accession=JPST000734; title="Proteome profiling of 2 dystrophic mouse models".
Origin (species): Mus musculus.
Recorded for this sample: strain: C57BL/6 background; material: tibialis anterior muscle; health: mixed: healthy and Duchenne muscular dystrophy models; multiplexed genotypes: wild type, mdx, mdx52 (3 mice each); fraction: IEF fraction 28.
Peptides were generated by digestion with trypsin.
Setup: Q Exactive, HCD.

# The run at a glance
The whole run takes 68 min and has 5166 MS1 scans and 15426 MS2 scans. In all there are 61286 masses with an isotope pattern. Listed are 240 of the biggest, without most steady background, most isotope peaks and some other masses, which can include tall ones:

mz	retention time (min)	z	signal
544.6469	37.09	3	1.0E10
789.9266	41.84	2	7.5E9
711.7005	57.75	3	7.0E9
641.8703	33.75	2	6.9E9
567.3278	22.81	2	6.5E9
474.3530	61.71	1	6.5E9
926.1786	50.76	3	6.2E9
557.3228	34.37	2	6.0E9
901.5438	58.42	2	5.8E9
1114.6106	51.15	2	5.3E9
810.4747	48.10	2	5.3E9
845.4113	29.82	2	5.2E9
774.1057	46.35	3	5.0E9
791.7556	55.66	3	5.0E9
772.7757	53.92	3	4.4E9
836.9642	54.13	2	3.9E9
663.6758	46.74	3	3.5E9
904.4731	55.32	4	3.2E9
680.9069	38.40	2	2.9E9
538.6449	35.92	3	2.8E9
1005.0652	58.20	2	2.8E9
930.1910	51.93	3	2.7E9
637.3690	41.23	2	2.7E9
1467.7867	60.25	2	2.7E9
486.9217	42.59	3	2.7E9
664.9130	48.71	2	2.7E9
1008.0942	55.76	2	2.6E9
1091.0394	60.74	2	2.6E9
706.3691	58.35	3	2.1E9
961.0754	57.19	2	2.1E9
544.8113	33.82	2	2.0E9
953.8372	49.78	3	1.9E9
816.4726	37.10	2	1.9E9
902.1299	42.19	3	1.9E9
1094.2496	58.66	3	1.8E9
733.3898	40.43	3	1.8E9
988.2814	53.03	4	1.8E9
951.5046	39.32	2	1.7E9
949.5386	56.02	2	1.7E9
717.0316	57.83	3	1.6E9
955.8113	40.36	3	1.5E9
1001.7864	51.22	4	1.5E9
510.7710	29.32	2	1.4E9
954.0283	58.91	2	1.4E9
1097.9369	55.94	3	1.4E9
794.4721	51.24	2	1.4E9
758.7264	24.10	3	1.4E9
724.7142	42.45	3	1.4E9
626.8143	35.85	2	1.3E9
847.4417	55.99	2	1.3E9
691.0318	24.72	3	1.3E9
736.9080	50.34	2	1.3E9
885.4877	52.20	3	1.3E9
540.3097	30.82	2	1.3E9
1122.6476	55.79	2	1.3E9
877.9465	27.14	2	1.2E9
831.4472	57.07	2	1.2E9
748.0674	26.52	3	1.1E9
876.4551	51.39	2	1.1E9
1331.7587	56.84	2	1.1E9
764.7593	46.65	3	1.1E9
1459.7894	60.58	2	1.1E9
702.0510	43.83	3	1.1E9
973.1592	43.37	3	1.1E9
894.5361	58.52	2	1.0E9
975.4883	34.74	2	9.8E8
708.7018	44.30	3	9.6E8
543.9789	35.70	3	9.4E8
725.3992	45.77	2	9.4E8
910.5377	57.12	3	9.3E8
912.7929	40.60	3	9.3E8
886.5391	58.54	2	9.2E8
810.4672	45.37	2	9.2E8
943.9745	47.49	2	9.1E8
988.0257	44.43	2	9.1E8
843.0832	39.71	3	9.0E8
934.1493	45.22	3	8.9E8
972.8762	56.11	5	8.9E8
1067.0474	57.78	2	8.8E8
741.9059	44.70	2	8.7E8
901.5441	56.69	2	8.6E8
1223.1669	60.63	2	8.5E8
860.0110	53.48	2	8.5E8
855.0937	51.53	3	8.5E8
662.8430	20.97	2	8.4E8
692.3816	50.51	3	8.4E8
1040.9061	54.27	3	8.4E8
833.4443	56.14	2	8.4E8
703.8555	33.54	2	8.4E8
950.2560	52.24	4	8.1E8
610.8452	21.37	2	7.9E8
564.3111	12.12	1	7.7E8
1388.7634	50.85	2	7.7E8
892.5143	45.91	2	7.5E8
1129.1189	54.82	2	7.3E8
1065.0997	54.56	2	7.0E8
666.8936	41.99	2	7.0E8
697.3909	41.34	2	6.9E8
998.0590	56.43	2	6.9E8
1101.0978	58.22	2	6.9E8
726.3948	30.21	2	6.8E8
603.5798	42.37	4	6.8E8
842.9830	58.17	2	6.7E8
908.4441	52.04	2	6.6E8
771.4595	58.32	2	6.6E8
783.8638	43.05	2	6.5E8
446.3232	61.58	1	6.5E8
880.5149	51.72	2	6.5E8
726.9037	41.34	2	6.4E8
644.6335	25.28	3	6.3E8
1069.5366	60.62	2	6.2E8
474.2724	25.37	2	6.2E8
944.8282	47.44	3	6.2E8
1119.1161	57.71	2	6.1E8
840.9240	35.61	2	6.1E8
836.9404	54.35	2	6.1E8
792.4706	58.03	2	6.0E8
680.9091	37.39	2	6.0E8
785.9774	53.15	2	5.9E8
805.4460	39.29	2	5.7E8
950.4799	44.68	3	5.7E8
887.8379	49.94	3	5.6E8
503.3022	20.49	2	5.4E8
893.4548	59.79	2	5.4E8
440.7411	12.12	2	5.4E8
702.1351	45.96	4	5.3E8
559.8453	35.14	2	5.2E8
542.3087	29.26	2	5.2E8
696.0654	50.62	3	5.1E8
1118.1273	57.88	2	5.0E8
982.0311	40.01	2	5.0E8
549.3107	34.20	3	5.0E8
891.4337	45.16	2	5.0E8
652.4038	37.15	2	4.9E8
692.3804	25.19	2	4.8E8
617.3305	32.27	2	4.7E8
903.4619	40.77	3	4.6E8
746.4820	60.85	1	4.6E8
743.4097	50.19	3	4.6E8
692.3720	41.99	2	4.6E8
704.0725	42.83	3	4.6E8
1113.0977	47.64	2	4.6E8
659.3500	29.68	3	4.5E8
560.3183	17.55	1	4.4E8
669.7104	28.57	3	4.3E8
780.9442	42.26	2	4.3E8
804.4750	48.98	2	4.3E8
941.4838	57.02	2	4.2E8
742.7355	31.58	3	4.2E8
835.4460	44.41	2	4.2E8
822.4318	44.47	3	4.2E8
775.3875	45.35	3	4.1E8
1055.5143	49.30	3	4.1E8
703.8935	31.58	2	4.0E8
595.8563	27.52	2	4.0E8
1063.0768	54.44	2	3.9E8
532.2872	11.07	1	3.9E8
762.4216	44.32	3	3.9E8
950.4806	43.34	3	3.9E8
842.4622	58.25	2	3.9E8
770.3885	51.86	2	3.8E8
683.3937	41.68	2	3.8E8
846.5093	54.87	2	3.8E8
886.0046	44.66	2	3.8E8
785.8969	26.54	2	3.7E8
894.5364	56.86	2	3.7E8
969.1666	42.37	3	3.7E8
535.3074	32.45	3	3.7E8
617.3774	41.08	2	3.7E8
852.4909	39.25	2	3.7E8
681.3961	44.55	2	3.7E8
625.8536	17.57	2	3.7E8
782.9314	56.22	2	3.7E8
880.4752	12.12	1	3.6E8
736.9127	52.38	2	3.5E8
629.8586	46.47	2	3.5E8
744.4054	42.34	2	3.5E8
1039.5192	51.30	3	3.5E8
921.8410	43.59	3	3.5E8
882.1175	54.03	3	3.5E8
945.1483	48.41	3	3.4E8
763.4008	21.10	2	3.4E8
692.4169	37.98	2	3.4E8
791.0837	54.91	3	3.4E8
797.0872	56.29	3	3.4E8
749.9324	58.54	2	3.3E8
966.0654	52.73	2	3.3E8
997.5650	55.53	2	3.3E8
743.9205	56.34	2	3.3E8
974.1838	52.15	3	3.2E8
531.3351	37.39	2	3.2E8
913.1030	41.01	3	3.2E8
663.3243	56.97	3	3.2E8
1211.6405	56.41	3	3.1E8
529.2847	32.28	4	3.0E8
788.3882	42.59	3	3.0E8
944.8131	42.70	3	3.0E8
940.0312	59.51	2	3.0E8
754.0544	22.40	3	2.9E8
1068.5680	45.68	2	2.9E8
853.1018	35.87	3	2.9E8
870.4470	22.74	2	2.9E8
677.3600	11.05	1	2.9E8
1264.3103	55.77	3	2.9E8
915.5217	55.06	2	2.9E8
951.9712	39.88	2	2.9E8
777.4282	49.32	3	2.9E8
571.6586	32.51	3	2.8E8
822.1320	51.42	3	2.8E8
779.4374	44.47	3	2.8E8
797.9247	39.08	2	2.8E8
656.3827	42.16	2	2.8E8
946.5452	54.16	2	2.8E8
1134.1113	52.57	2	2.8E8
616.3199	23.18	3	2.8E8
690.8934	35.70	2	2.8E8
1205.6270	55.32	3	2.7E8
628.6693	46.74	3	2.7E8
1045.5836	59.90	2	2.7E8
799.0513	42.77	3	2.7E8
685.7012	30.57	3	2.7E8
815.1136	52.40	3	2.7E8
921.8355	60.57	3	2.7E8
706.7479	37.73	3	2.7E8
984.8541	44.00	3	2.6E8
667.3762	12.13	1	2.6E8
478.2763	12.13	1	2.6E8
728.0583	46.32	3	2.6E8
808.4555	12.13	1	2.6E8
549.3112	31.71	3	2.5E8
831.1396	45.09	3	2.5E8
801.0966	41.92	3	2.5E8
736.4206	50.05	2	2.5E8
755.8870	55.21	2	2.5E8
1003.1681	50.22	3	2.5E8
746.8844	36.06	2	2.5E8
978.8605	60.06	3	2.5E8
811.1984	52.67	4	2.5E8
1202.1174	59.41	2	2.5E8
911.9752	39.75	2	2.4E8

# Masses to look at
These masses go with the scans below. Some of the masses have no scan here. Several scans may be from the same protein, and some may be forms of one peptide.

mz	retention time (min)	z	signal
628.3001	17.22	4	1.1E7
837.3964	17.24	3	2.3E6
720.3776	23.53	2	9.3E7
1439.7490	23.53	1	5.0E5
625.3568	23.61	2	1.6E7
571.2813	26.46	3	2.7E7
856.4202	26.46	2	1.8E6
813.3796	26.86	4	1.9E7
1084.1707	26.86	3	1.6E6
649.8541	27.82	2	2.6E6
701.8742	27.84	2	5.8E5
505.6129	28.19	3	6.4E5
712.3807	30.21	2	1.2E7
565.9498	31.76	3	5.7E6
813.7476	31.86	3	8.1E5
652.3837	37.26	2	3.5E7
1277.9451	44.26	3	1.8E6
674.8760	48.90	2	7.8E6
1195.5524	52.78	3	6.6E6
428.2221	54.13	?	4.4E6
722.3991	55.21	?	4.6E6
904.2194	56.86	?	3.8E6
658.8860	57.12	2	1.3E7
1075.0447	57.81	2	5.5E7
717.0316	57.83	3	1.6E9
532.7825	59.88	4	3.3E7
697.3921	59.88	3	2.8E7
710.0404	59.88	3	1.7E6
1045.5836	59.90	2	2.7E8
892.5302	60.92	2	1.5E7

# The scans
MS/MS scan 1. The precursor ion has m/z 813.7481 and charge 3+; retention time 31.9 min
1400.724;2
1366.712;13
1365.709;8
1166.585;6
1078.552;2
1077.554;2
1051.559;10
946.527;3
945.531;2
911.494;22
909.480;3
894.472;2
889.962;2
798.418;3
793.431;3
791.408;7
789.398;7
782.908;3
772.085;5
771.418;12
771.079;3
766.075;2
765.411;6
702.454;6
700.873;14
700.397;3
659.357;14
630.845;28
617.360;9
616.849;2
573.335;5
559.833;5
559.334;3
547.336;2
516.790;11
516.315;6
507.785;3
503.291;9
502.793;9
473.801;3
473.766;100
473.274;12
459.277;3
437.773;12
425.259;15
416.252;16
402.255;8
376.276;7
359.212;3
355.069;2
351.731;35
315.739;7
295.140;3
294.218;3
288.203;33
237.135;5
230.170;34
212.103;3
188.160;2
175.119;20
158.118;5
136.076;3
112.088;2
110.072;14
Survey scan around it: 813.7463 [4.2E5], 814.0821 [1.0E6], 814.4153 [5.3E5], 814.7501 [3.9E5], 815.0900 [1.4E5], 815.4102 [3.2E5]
Candidate peptides: unassigned

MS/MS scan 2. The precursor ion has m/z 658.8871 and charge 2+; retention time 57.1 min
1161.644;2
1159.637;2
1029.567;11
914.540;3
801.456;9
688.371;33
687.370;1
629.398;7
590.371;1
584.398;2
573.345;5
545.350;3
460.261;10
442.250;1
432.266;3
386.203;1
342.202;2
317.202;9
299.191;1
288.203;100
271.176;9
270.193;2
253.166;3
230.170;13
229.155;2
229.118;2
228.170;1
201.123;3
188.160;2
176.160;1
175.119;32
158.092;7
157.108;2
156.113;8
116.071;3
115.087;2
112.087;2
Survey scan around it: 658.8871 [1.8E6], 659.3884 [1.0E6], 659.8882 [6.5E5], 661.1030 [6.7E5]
Candidate peptides:
- (+229.16)-SE(+14.02)LDLLDIR	0.45
- (+229.16)-SE(+14.02)IDLLDIR	0.45
Leucine and isoleucine cannot be told apart here.
Protein: Annexin A11 (Anxa11, P97384) (or a close relative)
Peak labels, assuming the first:
* 112.087 = immonium R-NH3
* 157.108 = y1-H2O
* 158.092 = y1-NH3
* 175.119 = y1
* 201.123 = internal LD-CO
* 229.118 = internal LD
* 230.170 = cleaved tag
* 270.193 = y2-H2O
* 271.176 = y2-NH3
* 288.203 = y2
* 317.202 = b1
* 342.202 = internal LDL
* 386.203 = y3-NH3
* 432.266 = a2
* 442.250 = b2-H2O
* 460.261 = b2
* 545.350 = a3
* 573.345 = b3
* 629.398 = y5
* 688.371 = b4
* 801.456 = b5
* 914.540 = b6
* 1029.567 = b7

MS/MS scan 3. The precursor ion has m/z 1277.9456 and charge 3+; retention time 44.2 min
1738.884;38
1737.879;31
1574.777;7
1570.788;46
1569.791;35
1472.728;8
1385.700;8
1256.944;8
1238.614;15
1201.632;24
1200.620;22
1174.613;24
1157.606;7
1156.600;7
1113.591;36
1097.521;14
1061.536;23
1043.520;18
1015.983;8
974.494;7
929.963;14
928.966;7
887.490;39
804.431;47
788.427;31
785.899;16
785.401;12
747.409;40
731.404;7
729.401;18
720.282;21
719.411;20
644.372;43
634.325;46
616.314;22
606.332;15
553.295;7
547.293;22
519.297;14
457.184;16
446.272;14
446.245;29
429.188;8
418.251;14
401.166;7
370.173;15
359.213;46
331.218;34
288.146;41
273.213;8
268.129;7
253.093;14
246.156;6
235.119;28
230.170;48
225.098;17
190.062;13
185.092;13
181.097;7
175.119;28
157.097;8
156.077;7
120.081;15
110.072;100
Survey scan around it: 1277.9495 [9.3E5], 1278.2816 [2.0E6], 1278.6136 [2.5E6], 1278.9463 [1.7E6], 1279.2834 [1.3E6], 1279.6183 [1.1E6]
Candidate peptides:
- (+229.16)-ESTSLGM(+15.99)SSLPTSDGFDHPAPSGQSPEVGSPTSLAR	0.99
Protein: DNA-damage inducible protein 2 (Ddi2, A0ABA7IXF2)
Peak labels:
* 110.072 = immonium H
* 120.081 = immonium F
* 157.097 = internal VG
* 175.119 = y1
* 185.092 = internal PS
* 225.098 = internal DH-CO
* 230.170 = cleaved tag
* 235.119 = internal HP
* 246.156 = y2
* 253.093 = internal DH
* 331.218 = a1
* 359.213 = b1
* 370.173 = internal PSGQ
* 401.166 = internal PTSD
* 418.251 = a2
* 446.245 = b2
* 446.272 = y4
* 457.184 = internal GFDH
* 519.297 = a3
* 547.293 = b3
* 606.332 = a4
* 616.314 = b4-H2O
* 634.325 = b4
* 644.372 = y6
* 719.411 = a5
* 729.401 = b5-H2O
* 731.404 = y7
* 747.409 = b5
* 785.401 = y16²⁺
* 785.899 = y16²⁺ iso1
* 788.427 = y8
* 804.431 = b6
* 887.490 = y9
* 928.966 = y19-H2O²⁺
* 974.494 = b8-CH4SO
* 1061.536 = b9-CH4SO
* 1097.521 = y22²⁺
* 1113.591 = y11
* 1174.613 = b10-CH4SO
* 1200.620 = y12
* 1201.632 = y12 iso1
* 1238.614 = b10
* 1385.700 = y14
* 1472.728 = y15
* 1569.791 = y16
* 1570.788 = y16 iso1
* 1574.777 = b14-CH4SO
* 1737.879 = y18
* 1738.884 = y18 iso1

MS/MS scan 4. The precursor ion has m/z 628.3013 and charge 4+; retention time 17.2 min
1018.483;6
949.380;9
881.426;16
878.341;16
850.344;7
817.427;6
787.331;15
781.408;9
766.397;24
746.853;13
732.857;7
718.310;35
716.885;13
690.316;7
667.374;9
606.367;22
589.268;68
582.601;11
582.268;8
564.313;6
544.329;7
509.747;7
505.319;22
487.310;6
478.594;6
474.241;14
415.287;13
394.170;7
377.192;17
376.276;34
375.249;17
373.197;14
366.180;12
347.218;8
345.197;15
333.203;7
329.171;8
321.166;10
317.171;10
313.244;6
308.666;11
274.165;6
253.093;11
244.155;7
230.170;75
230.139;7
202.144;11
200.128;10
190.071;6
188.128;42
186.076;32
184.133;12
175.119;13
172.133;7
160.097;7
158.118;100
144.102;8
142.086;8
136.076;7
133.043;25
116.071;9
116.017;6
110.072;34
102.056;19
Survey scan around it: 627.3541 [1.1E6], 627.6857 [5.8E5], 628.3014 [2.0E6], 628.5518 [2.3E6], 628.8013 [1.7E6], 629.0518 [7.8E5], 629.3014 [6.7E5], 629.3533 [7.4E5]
Candidate peptides:
- (+229.16)-DEDEC(+57.02)AEGK(+229.16)HDC(+57.02)TEK(+229.16)	0.99
Protein: Fibrillin-1 (Fbn1, Q61554)
Peak labels:
* 102.056 = immonium E
* 110.072 = immonium H
* 133.043 = immonium C(cam)
* 230.170 = cleaved tag
* 244.155 = y2-H2O²⁺
* 345.197 = b1
* 376.276 = y1
* 474.241 = b2
* 487.310 = y2-H2O
* 505.319 = y2
* 509.747 = y6²⁺
* 544.329 = internal EGK(+229.16)
* 582.268 = b11³⁺
* 582.601 = b11³⁺ iso1
* 589.268 = b3
* 606.367 = y3
* 667.374 = internal GK(+229.16)HD
* 690.316 = a4
* 716.885 = y8²⁺
* 718.310 = b4
* 746.853 = b9²⁺
* 766.397 = y4
* 781.408 = y9²⁺
* 850.344 = a5
* 878.341 = b5
* 881.426 = y5
* 949.380 = b6
* 1018.483 = y6

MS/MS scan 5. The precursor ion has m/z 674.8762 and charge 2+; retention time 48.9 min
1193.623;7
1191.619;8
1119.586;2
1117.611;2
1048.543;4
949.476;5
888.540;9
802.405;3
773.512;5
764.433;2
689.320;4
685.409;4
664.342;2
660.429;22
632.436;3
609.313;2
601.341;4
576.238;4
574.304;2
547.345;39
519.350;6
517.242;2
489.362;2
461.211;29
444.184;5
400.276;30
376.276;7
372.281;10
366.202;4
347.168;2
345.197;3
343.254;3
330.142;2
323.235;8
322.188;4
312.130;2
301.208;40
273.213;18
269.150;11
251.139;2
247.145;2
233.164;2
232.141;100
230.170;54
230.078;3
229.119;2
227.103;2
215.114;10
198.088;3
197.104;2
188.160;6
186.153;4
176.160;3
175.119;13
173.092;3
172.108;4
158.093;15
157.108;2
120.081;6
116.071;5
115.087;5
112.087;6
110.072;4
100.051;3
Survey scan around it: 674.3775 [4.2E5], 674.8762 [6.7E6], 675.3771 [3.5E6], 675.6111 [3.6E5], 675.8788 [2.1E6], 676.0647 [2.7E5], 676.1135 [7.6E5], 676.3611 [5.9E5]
Candidate peptides:
- (+229.16)-AVFILDNDGR	0.99
Protein: Coatomer subunit zeta-2 (Copz2, Q9JHH9)
Peak labels:
* 112.087 = immonium R-NH3
* 120.081 = immonium F
* 157.108 = y1-H2O
* 158.093 = y1-NH3
* 175.119 = y1
* 215.114 = y2-NH3
* 229.119 = internal LD
* 230.078 = internal DN
* 230.170 = cleaved tag
* 232.141 = y2
* 247.145 = internal VF
* 273.213 = a1
* 301.208 = b1
* 330.142 = y3-NH3
* 347.168 = y3
* 372.281 = a2
* 400.276 = b2
* 444.184 = y4-NH3
* 461.211 = y4
* 519.350 = a3
* 547.345 = b3
* 576.238 = y5
* 632.436 = a4
* 660.429 = b4
* 689.320 = y6
* 773.512 = b5
* 802.405 = y7
* 888.540 = b6
* 949.476 = y8
* 1048.543 = y9
* 1117.611 = b8

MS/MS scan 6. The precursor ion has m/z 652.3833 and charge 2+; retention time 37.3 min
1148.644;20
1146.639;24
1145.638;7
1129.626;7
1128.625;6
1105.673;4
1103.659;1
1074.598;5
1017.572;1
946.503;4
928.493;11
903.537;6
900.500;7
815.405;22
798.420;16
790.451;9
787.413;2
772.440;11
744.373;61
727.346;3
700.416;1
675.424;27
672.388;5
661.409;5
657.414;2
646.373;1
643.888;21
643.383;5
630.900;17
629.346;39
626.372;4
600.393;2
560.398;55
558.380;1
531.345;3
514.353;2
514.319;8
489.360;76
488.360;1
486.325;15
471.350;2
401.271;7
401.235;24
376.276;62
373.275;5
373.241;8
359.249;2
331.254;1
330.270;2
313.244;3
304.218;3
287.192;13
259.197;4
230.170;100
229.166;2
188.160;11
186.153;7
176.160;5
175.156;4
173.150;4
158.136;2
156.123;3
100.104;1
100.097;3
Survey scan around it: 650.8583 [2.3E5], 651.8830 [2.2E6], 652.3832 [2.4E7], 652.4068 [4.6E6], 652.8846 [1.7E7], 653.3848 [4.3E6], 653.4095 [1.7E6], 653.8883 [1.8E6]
Candidate peptides:
- (+229.16)-GNLDDALK(+229.16)	0.99
Protein: NEDD8 ultimate buster 1 (Nub1, P54729)
Peak labels:
* 230.170 = cleaved tag
* 259.197 = a1
* 287.192 = b1
* 359.249 = y1-NH3
* 373.241 = a2
* 376.276 = y1
* 401.235 = b2
* 471.350 = y2-H2O
* 486.325 = a3
* 489.360 = y2
* 514.319 = b3
* 560.398 = y3
* 629.346 = b4
* 643.383 = precursor-H2O²⁺
* 657.414 = y4-H2O
* 675.424 = y4
* 727.346 = b5-NH3
* 744.373 = b5
* 772.440 = y5-H2O
* 787.413 = a6
* 790.451 = y5
* 815.405 = b6
* 900.500 = a7
* 903.537 = y6
* 928.493 = b7
* 1017.572 = y7

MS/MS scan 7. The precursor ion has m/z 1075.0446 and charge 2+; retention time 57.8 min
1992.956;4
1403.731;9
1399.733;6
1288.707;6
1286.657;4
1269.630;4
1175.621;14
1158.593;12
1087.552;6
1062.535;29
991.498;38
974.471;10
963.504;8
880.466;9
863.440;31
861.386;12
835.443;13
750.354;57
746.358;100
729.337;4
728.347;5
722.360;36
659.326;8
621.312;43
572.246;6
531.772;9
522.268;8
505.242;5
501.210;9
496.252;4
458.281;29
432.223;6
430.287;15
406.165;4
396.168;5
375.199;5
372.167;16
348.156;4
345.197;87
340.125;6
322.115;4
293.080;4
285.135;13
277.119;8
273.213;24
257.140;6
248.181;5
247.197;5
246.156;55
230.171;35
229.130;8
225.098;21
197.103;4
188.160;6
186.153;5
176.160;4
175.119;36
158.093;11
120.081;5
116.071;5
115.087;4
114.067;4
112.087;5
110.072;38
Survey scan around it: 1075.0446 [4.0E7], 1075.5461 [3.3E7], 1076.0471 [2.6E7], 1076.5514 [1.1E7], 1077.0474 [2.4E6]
Candidate peptides:
- (+229.16)-DLM(+31.99)ELQALIDSHFEAR	0.90
Protein: Troponin T, fast skeletal muscle (Tnnt3, Q9QZ47)
Peak labels:
* 110.072 = immonium H
* 112.087 = immonium R-NH3
* 120.081 = immonium F
* 158.093 = y1-NH3
* 175.119 = y1
* 197.103 = internal SH-CO
* 225.098 = internal SH
* 229.130 = y2-NH3
* 230.171 = cleaved tag
* 246.156 = y2
* 257.140 = internal HF-CO
* 277.119 = internal LM(+31.99)
* 285.135 = internal HF
* 293.080 = internal M(+31.99)E
* 322.115 = internal DSH-H2O
* 340.125 = internal DSH
* 345.197 = b1
* 348.156 = internal FEA
* 372.167 = internal SHF
* 375.199 = y3
* 406.165 = internal LM(+31.99)E
* 430.287 = a2
* 458.281 = b2
* 501.210 = internal SHFE
* 505.242 = y4-NH3
* 522.268 = y4
* 621.312 = b3
* 659.326 = y5
* 722.360 = a4
* 728.347 = y6-H2O
* 729.337 = y6-NH3
* 746.358 = y6
* 750.354 = b4
* 835.443 = a5
* 861.386 = y7
* 863.440 = b5
* 963.504 = a6
* 974.471 = y8
* 991.498 = b6
* 1062.535 = b7
* 1087.552 = y9
* 1158.593 = y10
* 1175.621 = b8
* 1269.630 = y11-NH3
* 1286.657 = y11
* 1288.707 = b9
* 1399.733 = y12
* 1403.731 = b10

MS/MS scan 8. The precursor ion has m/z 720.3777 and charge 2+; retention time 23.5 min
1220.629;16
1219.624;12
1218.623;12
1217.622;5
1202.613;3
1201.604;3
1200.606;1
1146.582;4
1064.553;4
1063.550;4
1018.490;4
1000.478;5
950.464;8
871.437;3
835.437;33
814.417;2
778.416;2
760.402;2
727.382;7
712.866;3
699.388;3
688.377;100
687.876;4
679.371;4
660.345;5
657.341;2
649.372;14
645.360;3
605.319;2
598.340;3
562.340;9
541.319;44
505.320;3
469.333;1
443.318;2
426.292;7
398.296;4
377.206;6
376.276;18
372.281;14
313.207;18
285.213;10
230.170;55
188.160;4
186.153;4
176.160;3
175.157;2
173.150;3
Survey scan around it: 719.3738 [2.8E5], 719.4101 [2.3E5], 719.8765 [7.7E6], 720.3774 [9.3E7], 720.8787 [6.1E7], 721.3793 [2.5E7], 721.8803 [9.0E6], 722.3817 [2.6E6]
Candidate peptides:
- (+229.16)-M(+15.99)IDGESGEK(+229.16)	0.99
Protein: Voltage-dependent calcium channel subunit alpha-2/delta-1 (Cacna2d1, O08532)
Peak labels:
* 230.170 = cleaved tag
* 376.276 = y1
* 377.206 = b1
* 426.292 = b2-CH4SO
* 505.320 = y2
* 541.319 = b3-CH4SO
* 562.340 = y3
* 598.340 = b4-CH4SO
* 605.319 = b3
* 649.372 = y4
* 688.377 = precursor-CH4SO²⁺
* 727.382 = b5-CH4SO
* 760.402 = y5-H2O
* 778.416 = y5
* 814.417 = b6-CH4SO
* 835.437 = y6
* 871.437 = b7-CH4SO
* 950.464 = y7
* 1000.478 = b8-CH4SO
* 1063.550 = y8
* 1064.553 = y8 iso1

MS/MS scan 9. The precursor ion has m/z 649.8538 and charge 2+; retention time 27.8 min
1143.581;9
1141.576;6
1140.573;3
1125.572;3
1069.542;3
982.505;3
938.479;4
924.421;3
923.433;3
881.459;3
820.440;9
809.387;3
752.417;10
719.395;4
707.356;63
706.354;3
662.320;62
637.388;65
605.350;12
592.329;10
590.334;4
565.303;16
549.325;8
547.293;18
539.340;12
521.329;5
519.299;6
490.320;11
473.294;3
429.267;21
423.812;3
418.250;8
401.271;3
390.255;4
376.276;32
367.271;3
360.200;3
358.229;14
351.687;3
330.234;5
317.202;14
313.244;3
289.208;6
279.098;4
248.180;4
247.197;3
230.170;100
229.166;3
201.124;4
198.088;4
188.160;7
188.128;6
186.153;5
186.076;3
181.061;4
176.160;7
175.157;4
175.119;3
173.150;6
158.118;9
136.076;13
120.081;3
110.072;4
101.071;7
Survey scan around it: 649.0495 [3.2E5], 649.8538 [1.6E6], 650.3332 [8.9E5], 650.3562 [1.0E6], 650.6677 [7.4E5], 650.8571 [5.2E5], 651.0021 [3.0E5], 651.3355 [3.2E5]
Candidate peptides:
- (+229.16)-STEDFNK(+229.16)	0.99
Protein: Fibrillin-1 (Fbn1, Q61554)
Peak labels:
* 120.081 = immonium F
* 230.170 = cleaved tag
* 289.208 = a1
* 317.202 = b1
* 376.276 = y1
* 390.255 = a2
* 418.250 = b2
* 473.294 = y2-NH3
* 490.320 = y2
* 519.299 = a3
* 547.293 = b3
* 637.388 = y3
* 662.320 = b4
* 752.417 = y4
* 809.387 = b5
* 881.459 = y5
* 923.433 = b6
* 982.505 = y6

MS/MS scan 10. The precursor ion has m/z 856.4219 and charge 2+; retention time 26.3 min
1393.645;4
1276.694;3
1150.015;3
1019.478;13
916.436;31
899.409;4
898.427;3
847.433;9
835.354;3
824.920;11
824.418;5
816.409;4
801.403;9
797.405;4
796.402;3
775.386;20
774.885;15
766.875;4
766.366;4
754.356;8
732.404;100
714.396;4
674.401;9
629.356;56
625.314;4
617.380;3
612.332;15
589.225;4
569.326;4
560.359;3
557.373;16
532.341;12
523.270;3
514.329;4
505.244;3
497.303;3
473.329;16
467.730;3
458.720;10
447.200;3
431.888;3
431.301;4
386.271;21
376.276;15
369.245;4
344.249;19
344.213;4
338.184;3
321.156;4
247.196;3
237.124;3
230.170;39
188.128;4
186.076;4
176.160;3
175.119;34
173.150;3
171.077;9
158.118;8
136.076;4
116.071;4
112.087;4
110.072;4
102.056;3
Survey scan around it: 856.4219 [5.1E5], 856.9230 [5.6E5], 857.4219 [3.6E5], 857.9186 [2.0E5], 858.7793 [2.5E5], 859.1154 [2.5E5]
Candidate peptides:
- (+229.16)-RQN(+0.98)GDDPLM(+15.99)TYR	0.95
- (+229.16)-RQN(+0.98)GDDP(+15.99)LMTYR	0.05
The site of the modification is ambiguous.
Protein: Prelamin-A/C (Lmna, P48678)
Peak labels, assuming the first:
* 112.087 = immonium R-NH3
* 136.076 = immonium Y
* 175.119 = y1
* 230.170 = cleaved tag
* 321.156 = y2-NH3
* 338.184 = y2
* 386.271 = b1
* 458.720 = b6²⁺
* 497.303 = b2-NH3
* 514.329 = b2
* 612.332 = b3-NH3
* 629.356 = b3
* 732.404 = y6-CH4SO
* 796.402 = y6
* 801.403 = b5
* 824.418 = precursor-CH4SO²⁺
* 847.433 = y7-CH4SO
* 898.427 = b6-H2O
* 899.409 = b6-NH3
* 916.436 = b6
* 1019.478 = y9-CH4SO

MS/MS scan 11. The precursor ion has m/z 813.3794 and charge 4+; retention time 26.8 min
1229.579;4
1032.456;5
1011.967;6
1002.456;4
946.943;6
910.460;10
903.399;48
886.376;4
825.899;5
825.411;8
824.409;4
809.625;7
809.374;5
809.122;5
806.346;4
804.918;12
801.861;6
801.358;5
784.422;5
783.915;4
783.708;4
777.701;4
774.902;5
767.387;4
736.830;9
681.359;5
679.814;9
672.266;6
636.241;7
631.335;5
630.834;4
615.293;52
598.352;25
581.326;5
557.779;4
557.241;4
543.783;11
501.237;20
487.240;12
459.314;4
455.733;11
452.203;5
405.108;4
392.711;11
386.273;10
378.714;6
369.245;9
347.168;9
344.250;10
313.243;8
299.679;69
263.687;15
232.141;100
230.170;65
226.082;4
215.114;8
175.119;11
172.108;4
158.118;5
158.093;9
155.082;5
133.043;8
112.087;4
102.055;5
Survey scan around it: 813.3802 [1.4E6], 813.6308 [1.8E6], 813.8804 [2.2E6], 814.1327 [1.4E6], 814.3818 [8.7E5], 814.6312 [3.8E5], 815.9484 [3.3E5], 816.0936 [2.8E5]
Candidate peptides:
- (+229.16)-RPDGEGC(+57.02)IDENEC(+57.02)QTK(+229.16)PGIC(+57.02)EN(+0.98)GR	0.99
Protein: Fibrillin-1 (Fbn1, Q61554)
Peak labels:
* 102.055 = immonium E
* 112.087 = immonium R-NH3
* 133.043 = immonium C(cam)
* 155.082 = internal PG
* 158.093 = y1-NH3
* 175.119 = y1
* 215.114 = y2-NH3
* 230.170 = cleaved tag
* 232.141 = y2
* 299.679 = b3²⁺
* 347.168 = y3
* 386.273 = b1
* 392.711 = b5²⁺
* 405.108 = internal C(+57.02)EN(+0.98)
* 452.203 = y8²⁺
* 459.314 = internal TK(+229.16)
* 501.237 = b7²⁺
* 557.241 = internal PGIC(+57.02)E
* 557.779 = b8²⁺
* 581.326 = b3-NH3
* 598.352 = b3
* 615.293 = b9²⁺
* 630.834 = y9²⁺
* 631.335 = y9²⁺ iso1
* 636.241 = y5
* 672.266 = internal PGIC(+57.02)EN(+0.98)
* 679.814 = b10²⁺
* 681.359 = y10²⁺
* 736.830 = b11²⁺
* 767.387 = b5-NH3
* 784.422 = b5
* 801.358 = b12²⁺
* 801.861 = b12²⁺ iso1
* 806.346 = y7
* 809.122 = precursor-NH3⁴⁺
* 809.374 = precursor-NH3⁴⁺ iso1
* 809.625 = precursor-NH3⁴⁺ iso2
* 824.409 = b6-NH3
* 886.376 = y8-NH3
* 903.399 = y8
* 946.943 = y14²⁺
* 1002.456 = y15-H2O²⁺
* 1229.579 = b9

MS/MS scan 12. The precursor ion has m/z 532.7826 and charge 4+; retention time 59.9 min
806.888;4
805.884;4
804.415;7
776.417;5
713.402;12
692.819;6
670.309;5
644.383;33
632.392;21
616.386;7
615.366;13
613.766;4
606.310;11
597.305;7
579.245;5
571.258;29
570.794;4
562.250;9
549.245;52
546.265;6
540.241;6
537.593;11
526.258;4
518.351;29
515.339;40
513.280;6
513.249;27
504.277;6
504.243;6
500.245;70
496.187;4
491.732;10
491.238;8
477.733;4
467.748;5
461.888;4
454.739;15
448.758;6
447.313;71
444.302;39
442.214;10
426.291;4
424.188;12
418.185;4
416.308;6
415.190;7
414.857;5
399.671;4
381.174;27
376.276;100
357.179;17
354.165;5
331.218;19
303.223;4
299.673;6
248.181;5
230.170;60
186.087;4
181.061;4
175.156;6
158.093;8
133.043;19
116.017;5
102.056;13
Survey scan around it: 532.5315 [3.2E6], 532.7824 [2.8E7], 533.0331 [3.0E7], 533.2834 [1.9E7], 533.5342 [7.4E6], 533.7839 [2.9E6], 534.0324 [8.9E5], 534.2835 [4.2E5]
Candidate peptides:
- (+229.16)-TIAEC(+57.02)LADELINAAK(+229.16), carrying a calcium ion in place of two protons (+37.947 Da) at an undetermined site	0.90
Protein: Small ribosomal subunit protein uS7 (Rps5, P97461)
Peak labels:
* 102.056 = immonium E
* 133.043 = immonium C(cam)
* 158.093 = internal NA-CO
* 186.087 = internal NA
* 230.170 = cleaved tag
* 303.223 = a1
* 331.218 = b1
* 376.276 = y1
* 416.308 = a2
* 426.291 = b2-H2O
* 444.302 = b2
* 447.313 = y2
* 504.277 = y7-H2O²⁺
* 513.280 = y7²⁺
* 515.339 = b3
* 518.351 = y3
* 570.794 = y8²⁺
* 597.305 = y9-H2O²⁺
* 606.310 = y9²⁺
* 615.366 = y4-NH3
* 616.386 = a4
* 632.392 = y4
* 644.383 = b4
* 776.417 = a5
* 804.415 = b5

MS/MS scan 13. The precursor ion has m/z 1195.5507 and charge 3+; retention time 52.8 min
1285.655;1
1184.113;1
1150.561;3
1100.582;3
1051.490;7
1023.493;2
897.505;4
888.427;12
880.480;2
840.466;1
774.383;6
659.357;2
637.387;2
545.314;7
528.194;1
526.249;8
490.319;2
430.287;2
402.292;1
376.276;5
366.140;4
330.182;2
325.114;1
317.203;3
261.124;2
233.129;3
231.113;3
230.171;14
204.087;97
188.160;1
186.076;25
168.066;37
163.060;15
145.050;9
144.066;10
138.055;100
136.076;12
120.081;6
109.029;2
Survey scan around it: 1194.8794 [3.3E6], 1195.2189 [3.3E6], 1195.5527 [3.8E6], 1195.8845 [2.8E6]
Candidate peptides: no confident match

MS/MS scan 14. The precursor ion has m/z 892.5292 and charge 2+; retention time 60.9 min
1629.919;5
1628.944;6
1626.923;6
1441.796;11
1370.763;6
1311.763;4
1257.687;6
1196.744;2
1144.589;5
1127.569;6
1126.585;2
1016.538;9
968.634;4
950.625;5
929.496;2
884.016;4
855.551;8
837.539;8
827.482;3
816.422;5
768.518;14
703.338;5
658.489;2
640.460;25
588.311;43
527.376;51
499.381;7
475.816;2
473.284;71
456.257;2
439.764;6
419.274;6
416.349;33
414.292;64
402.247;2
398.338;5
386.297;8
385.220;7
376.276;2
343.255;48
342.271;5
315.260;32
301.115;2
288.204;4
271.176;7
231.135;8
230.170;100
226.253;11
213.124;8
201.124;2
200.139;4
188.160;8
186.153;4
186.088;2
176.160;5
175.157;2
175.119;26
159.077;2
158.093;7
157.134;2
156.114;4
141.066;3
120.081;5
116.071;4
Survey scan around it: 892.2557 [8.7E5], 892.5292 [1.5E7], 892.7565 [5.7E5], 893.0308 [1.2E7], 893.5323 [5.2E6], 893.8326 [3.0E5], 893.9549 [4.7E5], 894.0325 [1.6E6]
Candidate peptides:
- (+229.16)-IALLQSLLDDANLR	0.99
Protein: Protein Hook homolog 3 (Hook3, Q8BUK6)
Peak labels:
* 158.093 = y1-NH3
* 175.119 = y1
* 186.088 = internal AN
* 201.124 = internal SL
* 230.170 = cleaved tag
* 271.176 = y2-NH3
* 288.204 = y2
* 301.115 = internal DAN
* 315.260 = a1
* 343.255 = b1
* 385.220 = y3-NH3
* 386.297 = a2
* 402.247 = y3
* 414.292 = b2
* 456.257 = y4-NH3
* 473.284 = y4
* 499.381 = a3
* 527.376 = b3
* 588.311 = y5
* 640.460 = b4
* 703.338 = y6
* 768.518 = b5
* 816.422 = y7
* 837.539 = b6-H2O
* 855.551 = b6
* 884.016 = precursor-NH3²⁺
* 950.625 = b7-H2O
* 968.634 = b7
* 1016.538 = y9
* 1126.585 = y10-H2O
* 1127.569 = y10-NH3
* 1144.589 = y10
* 1196.744 = b9
* 1257.687 = y11
* 1311.763 = b10
* 1370.763 = y12
* 1441.796 = y13

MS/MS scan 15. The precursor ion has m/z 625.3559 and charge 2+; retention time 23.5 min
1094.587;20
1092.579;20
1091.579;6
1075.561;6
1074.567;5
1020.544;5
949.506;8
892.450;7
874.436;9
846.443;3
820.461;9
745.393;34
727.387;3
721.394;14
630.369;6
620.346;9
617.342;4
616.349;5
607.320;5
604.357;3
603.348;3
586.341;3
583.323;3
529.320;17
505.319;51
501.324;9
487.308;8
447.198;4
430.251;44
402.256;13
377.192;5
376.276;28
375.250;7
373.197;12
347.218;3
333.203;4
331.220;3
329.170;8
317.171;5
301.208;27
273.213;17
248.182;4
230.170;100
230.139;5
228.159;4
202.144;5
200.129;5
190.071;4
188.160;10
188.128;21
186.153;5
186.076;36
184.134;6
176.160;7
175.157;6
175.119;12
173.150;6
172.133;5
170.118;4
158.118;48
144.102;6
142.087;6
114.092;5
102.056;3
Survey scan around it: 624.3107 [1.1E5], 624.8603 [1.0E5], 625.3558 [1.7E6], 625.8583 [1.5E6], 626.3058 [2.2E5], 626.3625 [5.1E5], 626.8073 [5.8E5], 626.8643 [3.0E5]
Candidate peptides:
- (+229.16)-AEVTDEK(+229.16)	0.99
Protein: Protein kinase C alpha type (Prkca, P20444)
Peak labels:
* 102.056 = immonium E
* 230.170 = cleaved tag
* 273.213 = a1
* 301.208 = b1
* 376.276 = y1
* 402.256 = a2
* 430.251 = b2
* 487.308 = y2-H2O
* 501.324 = a3
* 505.319 = y2
* 529.320 = b3
* 616.349 = precursor-H2O²⁺
* 620.346 = y3
* 630.369 = b4
* 721.394 = y4
* 727.387 = b5-H2O
* 745.393 = b5
* 820.461 = y5
* 846.443 = a6
* 874.436 = b6
* 949.506 = y6

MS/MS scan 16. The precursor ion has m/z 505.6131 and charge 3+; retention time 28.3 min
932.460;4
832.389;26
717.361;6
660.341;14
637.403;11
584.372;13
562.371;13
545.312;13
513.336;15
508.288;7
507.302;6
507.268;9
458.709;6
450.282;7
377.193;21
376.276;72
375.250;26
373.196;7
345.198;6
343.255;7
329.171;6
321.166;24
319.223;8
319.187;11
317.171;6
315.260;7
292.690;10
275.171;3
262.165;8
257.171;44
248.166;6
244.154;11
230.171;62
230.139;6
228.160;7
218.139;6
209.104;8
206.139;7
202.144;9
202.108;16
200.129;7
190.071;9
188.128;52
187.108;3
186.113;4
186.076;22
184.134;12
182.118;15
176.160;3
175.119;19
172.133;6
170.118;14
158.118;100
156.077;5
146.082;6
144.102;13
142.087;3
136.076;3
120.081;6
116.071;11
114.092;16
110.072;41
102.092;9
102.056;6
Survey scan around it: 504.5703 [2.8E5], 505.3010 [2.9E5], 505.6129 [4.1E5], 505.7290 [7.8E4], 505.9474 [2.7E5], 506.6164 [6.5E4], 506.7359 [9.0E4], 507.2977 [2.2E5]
Candidate peptides:
- (+229.16)-LSDDGN(+0.98)VAHK(+229.16)	0.99
Protein: Microtubule-associated protein (Map4, A0A0G2JFH2)
Peak labels:
* 110.072 = immonium H
* 230.171 = cleaved tag
* 257.171 = y2²⁺
* 292.690 = y3²⁺
* 315.260 = a1
* 343.255 = b1
* 376.276 = y1
* 513.336 = y2
* 545.312 = b3
* 584.372 = y3
* 660.341 = b4
* 717.361 = b5
* 832.389 = b6

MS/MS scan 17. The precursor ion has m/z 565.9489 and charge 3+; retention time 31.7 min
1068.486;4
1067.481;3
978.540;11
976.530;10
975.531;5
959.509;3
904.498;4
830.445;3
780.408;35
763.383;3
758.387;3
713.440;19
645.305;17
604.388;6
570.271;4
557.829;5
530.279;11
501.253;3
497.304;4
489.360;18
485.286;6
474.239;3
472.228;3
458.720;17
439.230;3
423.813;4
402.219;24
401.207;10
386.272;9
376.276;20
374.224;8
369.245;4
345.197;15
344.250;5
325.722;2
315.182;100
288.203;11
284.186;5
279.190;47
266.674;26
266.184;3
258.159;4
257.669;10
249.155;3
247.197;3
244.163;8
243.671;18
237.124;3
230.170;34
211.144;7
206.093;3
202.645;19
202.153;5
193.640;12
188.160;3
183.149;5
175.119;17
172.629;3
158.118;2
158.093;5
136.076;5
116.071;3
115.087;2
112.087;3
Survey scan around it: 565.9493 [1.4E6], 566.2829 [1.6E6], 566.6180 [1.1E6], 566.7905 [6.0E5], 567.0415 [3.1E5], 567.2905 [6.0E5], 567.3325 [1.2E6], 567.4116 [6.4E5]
Relative to scan 10, the neutral mass is about 16.00 Da lighter. The peaks in common include scan 10's b1, b6²⁺ and y1. Moved by the same mass: scan 10's y6 to 780.408.
Candidate peptides:
- (+229.16)-RQN(+0.98)GDDPLMTYR	0.99
Protein: Prelamin-A/C (Lmna, P48678)
Peak labels:
* 112.087 = immonium R-NH3
* 136.076 = immonium Y
* 158.093 = y1-NH3
* 175.119 = y1
* 193.640 = b1²⁺
* 230.170 = cleaved tag
* 249.155 = b2-NH3²⁺
* 257.669 = b2²⁺
* 315.182 = b3²⁺
* 386.272 = b1
* 401.207 = b5²⁺
* 439.230 = y3
* 458.720 = b6²⁺
* 497.304 = b2-NH3
* 570.271 = y4
* 763.383 = y6-NH3
* 780.408 = y6
* 1067.481 = y9
* 1068.486 = y9 iso1

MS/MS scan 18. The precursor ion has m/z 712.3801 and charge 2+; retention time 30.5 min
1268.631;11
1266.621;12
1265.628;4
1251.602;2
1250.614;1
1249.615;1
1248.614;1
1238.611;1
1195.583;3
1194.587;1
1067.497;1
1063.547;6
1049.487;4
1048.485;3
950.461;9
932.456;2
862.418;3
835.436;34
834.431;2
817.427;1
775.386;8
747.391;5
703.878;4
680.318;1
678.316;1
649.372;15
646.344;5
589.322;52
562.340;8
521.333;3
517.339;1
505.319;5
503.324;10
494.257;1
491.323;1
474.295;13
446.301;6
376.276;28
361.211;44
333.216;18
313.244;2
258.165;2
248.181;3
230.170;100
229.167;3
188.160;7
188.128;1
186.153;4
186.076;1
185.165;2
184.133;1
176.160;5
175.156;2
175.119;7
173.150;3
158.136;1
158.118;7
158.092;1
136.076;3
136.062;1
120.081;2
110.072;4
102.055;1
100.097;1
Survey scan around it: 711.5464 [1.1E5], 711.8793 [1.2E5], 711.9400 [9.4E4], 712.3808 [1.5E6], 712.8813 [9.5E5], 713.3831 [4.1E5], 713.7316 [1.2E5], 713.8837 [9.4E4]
Relative to scan 8, the neutral mass is about 16.00 Da lighter. The peaks in common include that scan's y1, y2, y3, y4, y6, y7 and y8. Shifted by that mass: that scan's b1 to 361.211, b3 to 589.322.
Candidate peptides:
- (+229.16)-MIDGESGEK(+229.16)	0.99
Protein: Voltage-dependent calcium channel subunit alpha-2/delta-1 (Cacna2d1, O08532)
Peak labels:
* 102.055 = immonium E
* 230.170 = cleaved tag
* 333.216 = a1
* 361.211 = b1
* 376.276 = y1
* 446.301 = a2
* 474.295 = b2
* 505.319 = y2
* 562.340 = y3
* 589.322 = b3
* 646.344 = b4
* 649.372 = y4
* 747.391 = a5
* 775.386 = b5
* 817.427 = y6-H2O
* 835.436 = y6
* 862.418 = b6
* 932.456 = y7-H2O
* 950.461 = y7
* 1048.485 = b8
* 1049.487 = b8 iso1
* 1063.547 = y8

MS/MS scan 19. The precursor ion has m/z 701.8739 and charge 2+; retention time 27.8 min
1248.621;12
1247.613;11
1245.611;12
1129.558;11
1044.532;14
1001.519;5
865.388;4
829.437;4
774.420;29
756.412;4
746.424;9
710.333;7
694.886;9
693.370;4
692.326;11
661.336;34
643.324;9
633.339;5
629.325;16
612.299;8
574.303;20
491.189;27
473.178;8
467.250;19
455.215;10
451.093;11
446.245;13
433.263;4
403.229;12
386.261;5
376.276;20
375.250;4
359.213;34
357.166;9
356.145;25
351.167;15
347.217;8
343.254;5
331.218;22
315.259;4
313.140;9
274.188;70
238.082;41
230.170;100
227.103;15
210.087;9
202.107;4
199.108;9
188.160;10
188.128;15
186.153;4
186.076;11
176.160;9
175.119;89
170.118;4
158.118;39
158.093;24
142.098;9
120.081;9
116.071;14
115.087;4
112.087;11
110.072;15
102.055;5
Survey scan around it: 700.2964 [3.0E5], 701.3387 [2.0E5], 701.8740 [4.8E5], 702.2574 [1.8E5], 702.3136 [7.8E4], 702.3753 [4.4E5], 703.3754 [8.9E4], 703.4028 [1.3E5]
Candidate peptides:
- (+229.16)-ESQSLPEEVR	0.99
Protein: Microtubule-associated protein (Map4, A0A0G2JFH2)
Peak labels:
* 102.055 = immonium E
* 112.087 = immonium R-NH3
* 158.093 = y1-NH3
* 175.119 = y1
* 199.108 = internal PE-CO
* 227.103 = internal PE
* 230.170 = cleaved tag
* 274.188 = y2
* 331.218 = a1
* 356.145 = internal PEE
* 359.213 = b1
* 403.229 = y3
* 446.245 = b2
* 455.215 = internal PEEV
* 574.303 = b3
* 612.299 = y5-NH3
* 629.325 = y5
* 633.339 = a4
* 643.324 = b4-H2O
* 661.336 = b4
* 746.424 = a5
* 756.412 = b5-H2O
* 774.420 = b5
* 829.437 = y7
* 1044.532 = y9
* 1129.558 = b8

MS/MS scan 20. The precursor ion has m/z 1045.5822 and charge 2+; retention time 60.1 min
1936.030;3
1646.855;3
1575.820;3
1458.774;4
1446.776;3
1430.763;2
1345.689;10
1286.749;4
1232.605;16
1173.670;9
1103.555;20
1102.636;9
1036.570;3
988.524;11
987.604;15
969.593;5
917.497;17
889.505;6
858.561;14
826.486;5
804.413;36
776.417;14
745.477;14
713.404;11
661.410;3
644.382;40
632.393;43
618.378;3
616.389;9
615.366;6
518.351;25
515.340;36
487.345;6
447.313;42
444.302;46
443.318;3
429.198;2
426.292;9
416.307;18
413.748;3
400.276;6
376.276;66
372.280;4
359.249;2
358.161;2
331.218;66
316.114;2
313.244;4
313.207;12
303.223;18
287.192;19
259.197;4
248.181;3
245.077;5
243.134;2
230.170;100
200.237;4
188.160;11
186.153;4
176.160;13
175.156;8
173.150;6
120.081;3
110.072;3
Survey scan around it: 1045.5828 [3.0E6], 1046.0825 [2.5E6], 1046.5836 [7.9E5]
Relative to scan 12, this peptide measures about 37.95 Da lighter. The peaks in common include that scan's b2, b3, b4, b5, y1, y2, y3 and y4.
Candidate peptides:
- (+229.16)-TIAEC(+57.02)LADELINAAK(+229.16)	0.99
Protein: Small ribosomal subunit protein uS7 (Rps5, P97461)
Peak labels:
* 230.170 = cleaved tag
* 243.134 = internal EL
* 245.077 = internal DE
* 303.223 = a1
* 316.114 = internal ADE
* 331.218 = b1
* 358.161 = internal DEL
* 359.249 = y1-NH3
* 376.276 = y1
* 416.307 = a2
* 426.292 = b2-H2O
* 429.198 = internal LADE
* 444.302 = b2
* 447.313 = y2
* 487.345 = a3
* 515.340 = b3
* 518.351 = y3
* 615.366 = y4-NH3
* 616.389 = a4
* 632.393 = y4
* 644.382 = b4
* 745.477 = y5
* 776.417 = a5
* 804.413 = b5
* 858.561 = y6
* 889.505 = a6
* 917.497 = b6
* 969.593 = y7-H2O
* 987.604 = y7
* 1036.570 = precursor-H2O²⁺
* 1102.636 = y8
* 1103.555 = b8
* 1173.670 = y9
* 1232.605 = b9
* 1286.749 = y10
* 1345.689 = b10
* 1446.776 = y11
* 1458.774 = b11
* 1575.820 = y12
* 1646.855 = y13

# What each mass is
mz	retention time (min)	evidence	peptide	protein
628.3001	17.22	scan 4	(+229.16)-DEDEC(+57.02)AEGK(+229.16)HDC(+57.02)TEK(+229.16)	Fbn1
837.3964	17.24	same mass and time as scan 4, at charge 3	(+229.16)-DEDEC(+57.02)AEGK(+229.16)HDC(+57.02)TEK(+229.16)	Fbn1
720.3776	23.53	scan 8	(+229.16)-M(+15.99)IDGESGEK(+229.16)	Cacna2d1
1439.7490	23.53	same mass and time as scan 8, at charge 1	(+229.16)-M(+15.99)IDGESGEK(+229.16)	Cacna2d1
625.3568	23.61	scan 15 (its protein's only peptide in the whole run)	(+229.16)-AEVTDEK(+229.16)	Prkca (rests on one peptide)
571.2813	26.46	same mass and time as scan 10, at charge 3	(+229.16)-RQN(+0.98)GDDPLM(+15.99)TYR (site uncertain)	Lmna
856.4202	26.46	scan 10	(+229.16)-RQN(+0.98)GDDPLM(+15.99)TYR (site uncertain)	Lmna
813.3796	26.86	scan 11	(+229.16)-RPDGEGC(+57.02)IDENEC(+57.02)QTK(+229.16)PGIC(+57.02)EN(+0.98)GR	Fbn1
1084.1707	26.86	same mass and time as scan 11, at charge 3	(+229.16)-RPDGEGC(+57.02)IDENEC(+57.02)QTK(+229.16)PGIC(+57.02)EN(+0.98)GR	Fbn1
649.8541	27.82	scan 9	(+229.16)-STEDFNK(+229.16)	Fbn1
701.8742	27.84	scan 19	(+229.16)-ESQSLPEEVR	Map4
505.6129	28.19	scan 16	(+229.16)-LSDDGN(+0.98)VAHK(+229.16)	Map4
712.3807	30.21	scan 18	(+229.16)-MIDGESGEK(+229.16)	Cacna2d1
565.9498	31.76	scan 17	(+229.16)-RQN(+0.98)GDDPLMTYR	Lmna
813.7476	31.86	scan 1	unknown	-
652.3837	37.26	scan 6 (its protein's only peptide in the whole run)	(+229.16)-GNLDDALK(+229.16)	Nub1 (rests on one peptide)
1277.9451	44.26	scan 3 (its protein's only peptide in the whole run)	(+229.16)-ESTSLGM(+15.99)SSLPTSDGFDHPAPSGQSPEVGSPTSLAR	Ddi2 (rests on one peptide)
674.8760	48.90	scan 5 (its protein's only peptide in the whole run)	(+229.16)-AVFILDNDGR	Copz2 (rests on one peptide)
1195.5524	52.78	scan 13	unknown	-
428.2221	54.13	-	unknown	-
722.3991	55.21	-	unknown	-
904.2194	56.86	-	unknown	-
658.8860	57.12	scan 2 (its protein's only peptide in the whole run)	(+229.16)-SE(+14.02)LDLLDIR (I or L uncertain)	Anxa11 (or a close relative) (rests on one peptide)
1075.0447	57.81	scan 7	(+229.16)-DLM(+31.99)ELQALIDSHFEAR	Tnnt3
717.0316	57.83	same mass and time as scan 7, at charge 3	(+229.16)-DLM(+31.99)ELQALIDSHFEAR	Tnnt3
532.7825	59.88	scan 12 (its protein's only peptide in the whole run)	(+229.16)-TIAEC(+57.02)LADELINAAK(+229.16) with a calcium ion in place of two protons (+37.947 Da) (unlocalised)	Rps5 (rests on one peptide)
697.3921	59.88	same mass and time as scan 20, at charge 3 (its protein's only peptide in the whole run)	(+229.16)-TIAEC(+57.02)LADELINAAK(+229.16)	Rps5 (rests on one peptide)
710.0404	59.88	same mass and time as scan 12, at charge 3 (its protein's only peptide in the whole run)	(+229.16)-TIAEC(+57.02)LADELINAAK(+229.16), carrying a calcium ion in place of two protons (+37.947 Da) at an undetermined site	Rps5 (rests on one peptide)
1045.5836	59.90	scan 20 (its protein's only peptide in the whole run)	(+229.16)-TIAEC(+57.02)LADELINAAK(+229.16)	Rps5 (rests on one peptide)
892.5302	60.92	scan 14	(+229.16)-IALLQSLLDDANLR	Hook3

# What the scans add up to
- Scans 4, 9 and 11: 3 peptides of Fibrillin-1 (Fbn1, Q61554). These scans cover residues 381-387, 2249-2263 and 2285-2308 of its 2873 residues.
- Scans 16 and 19: 2 peptides of Microtubule-associated protein (Map4, A0A0G2JFH2). These scans cover residues 577-586 and 899-908 of its 1441 residues.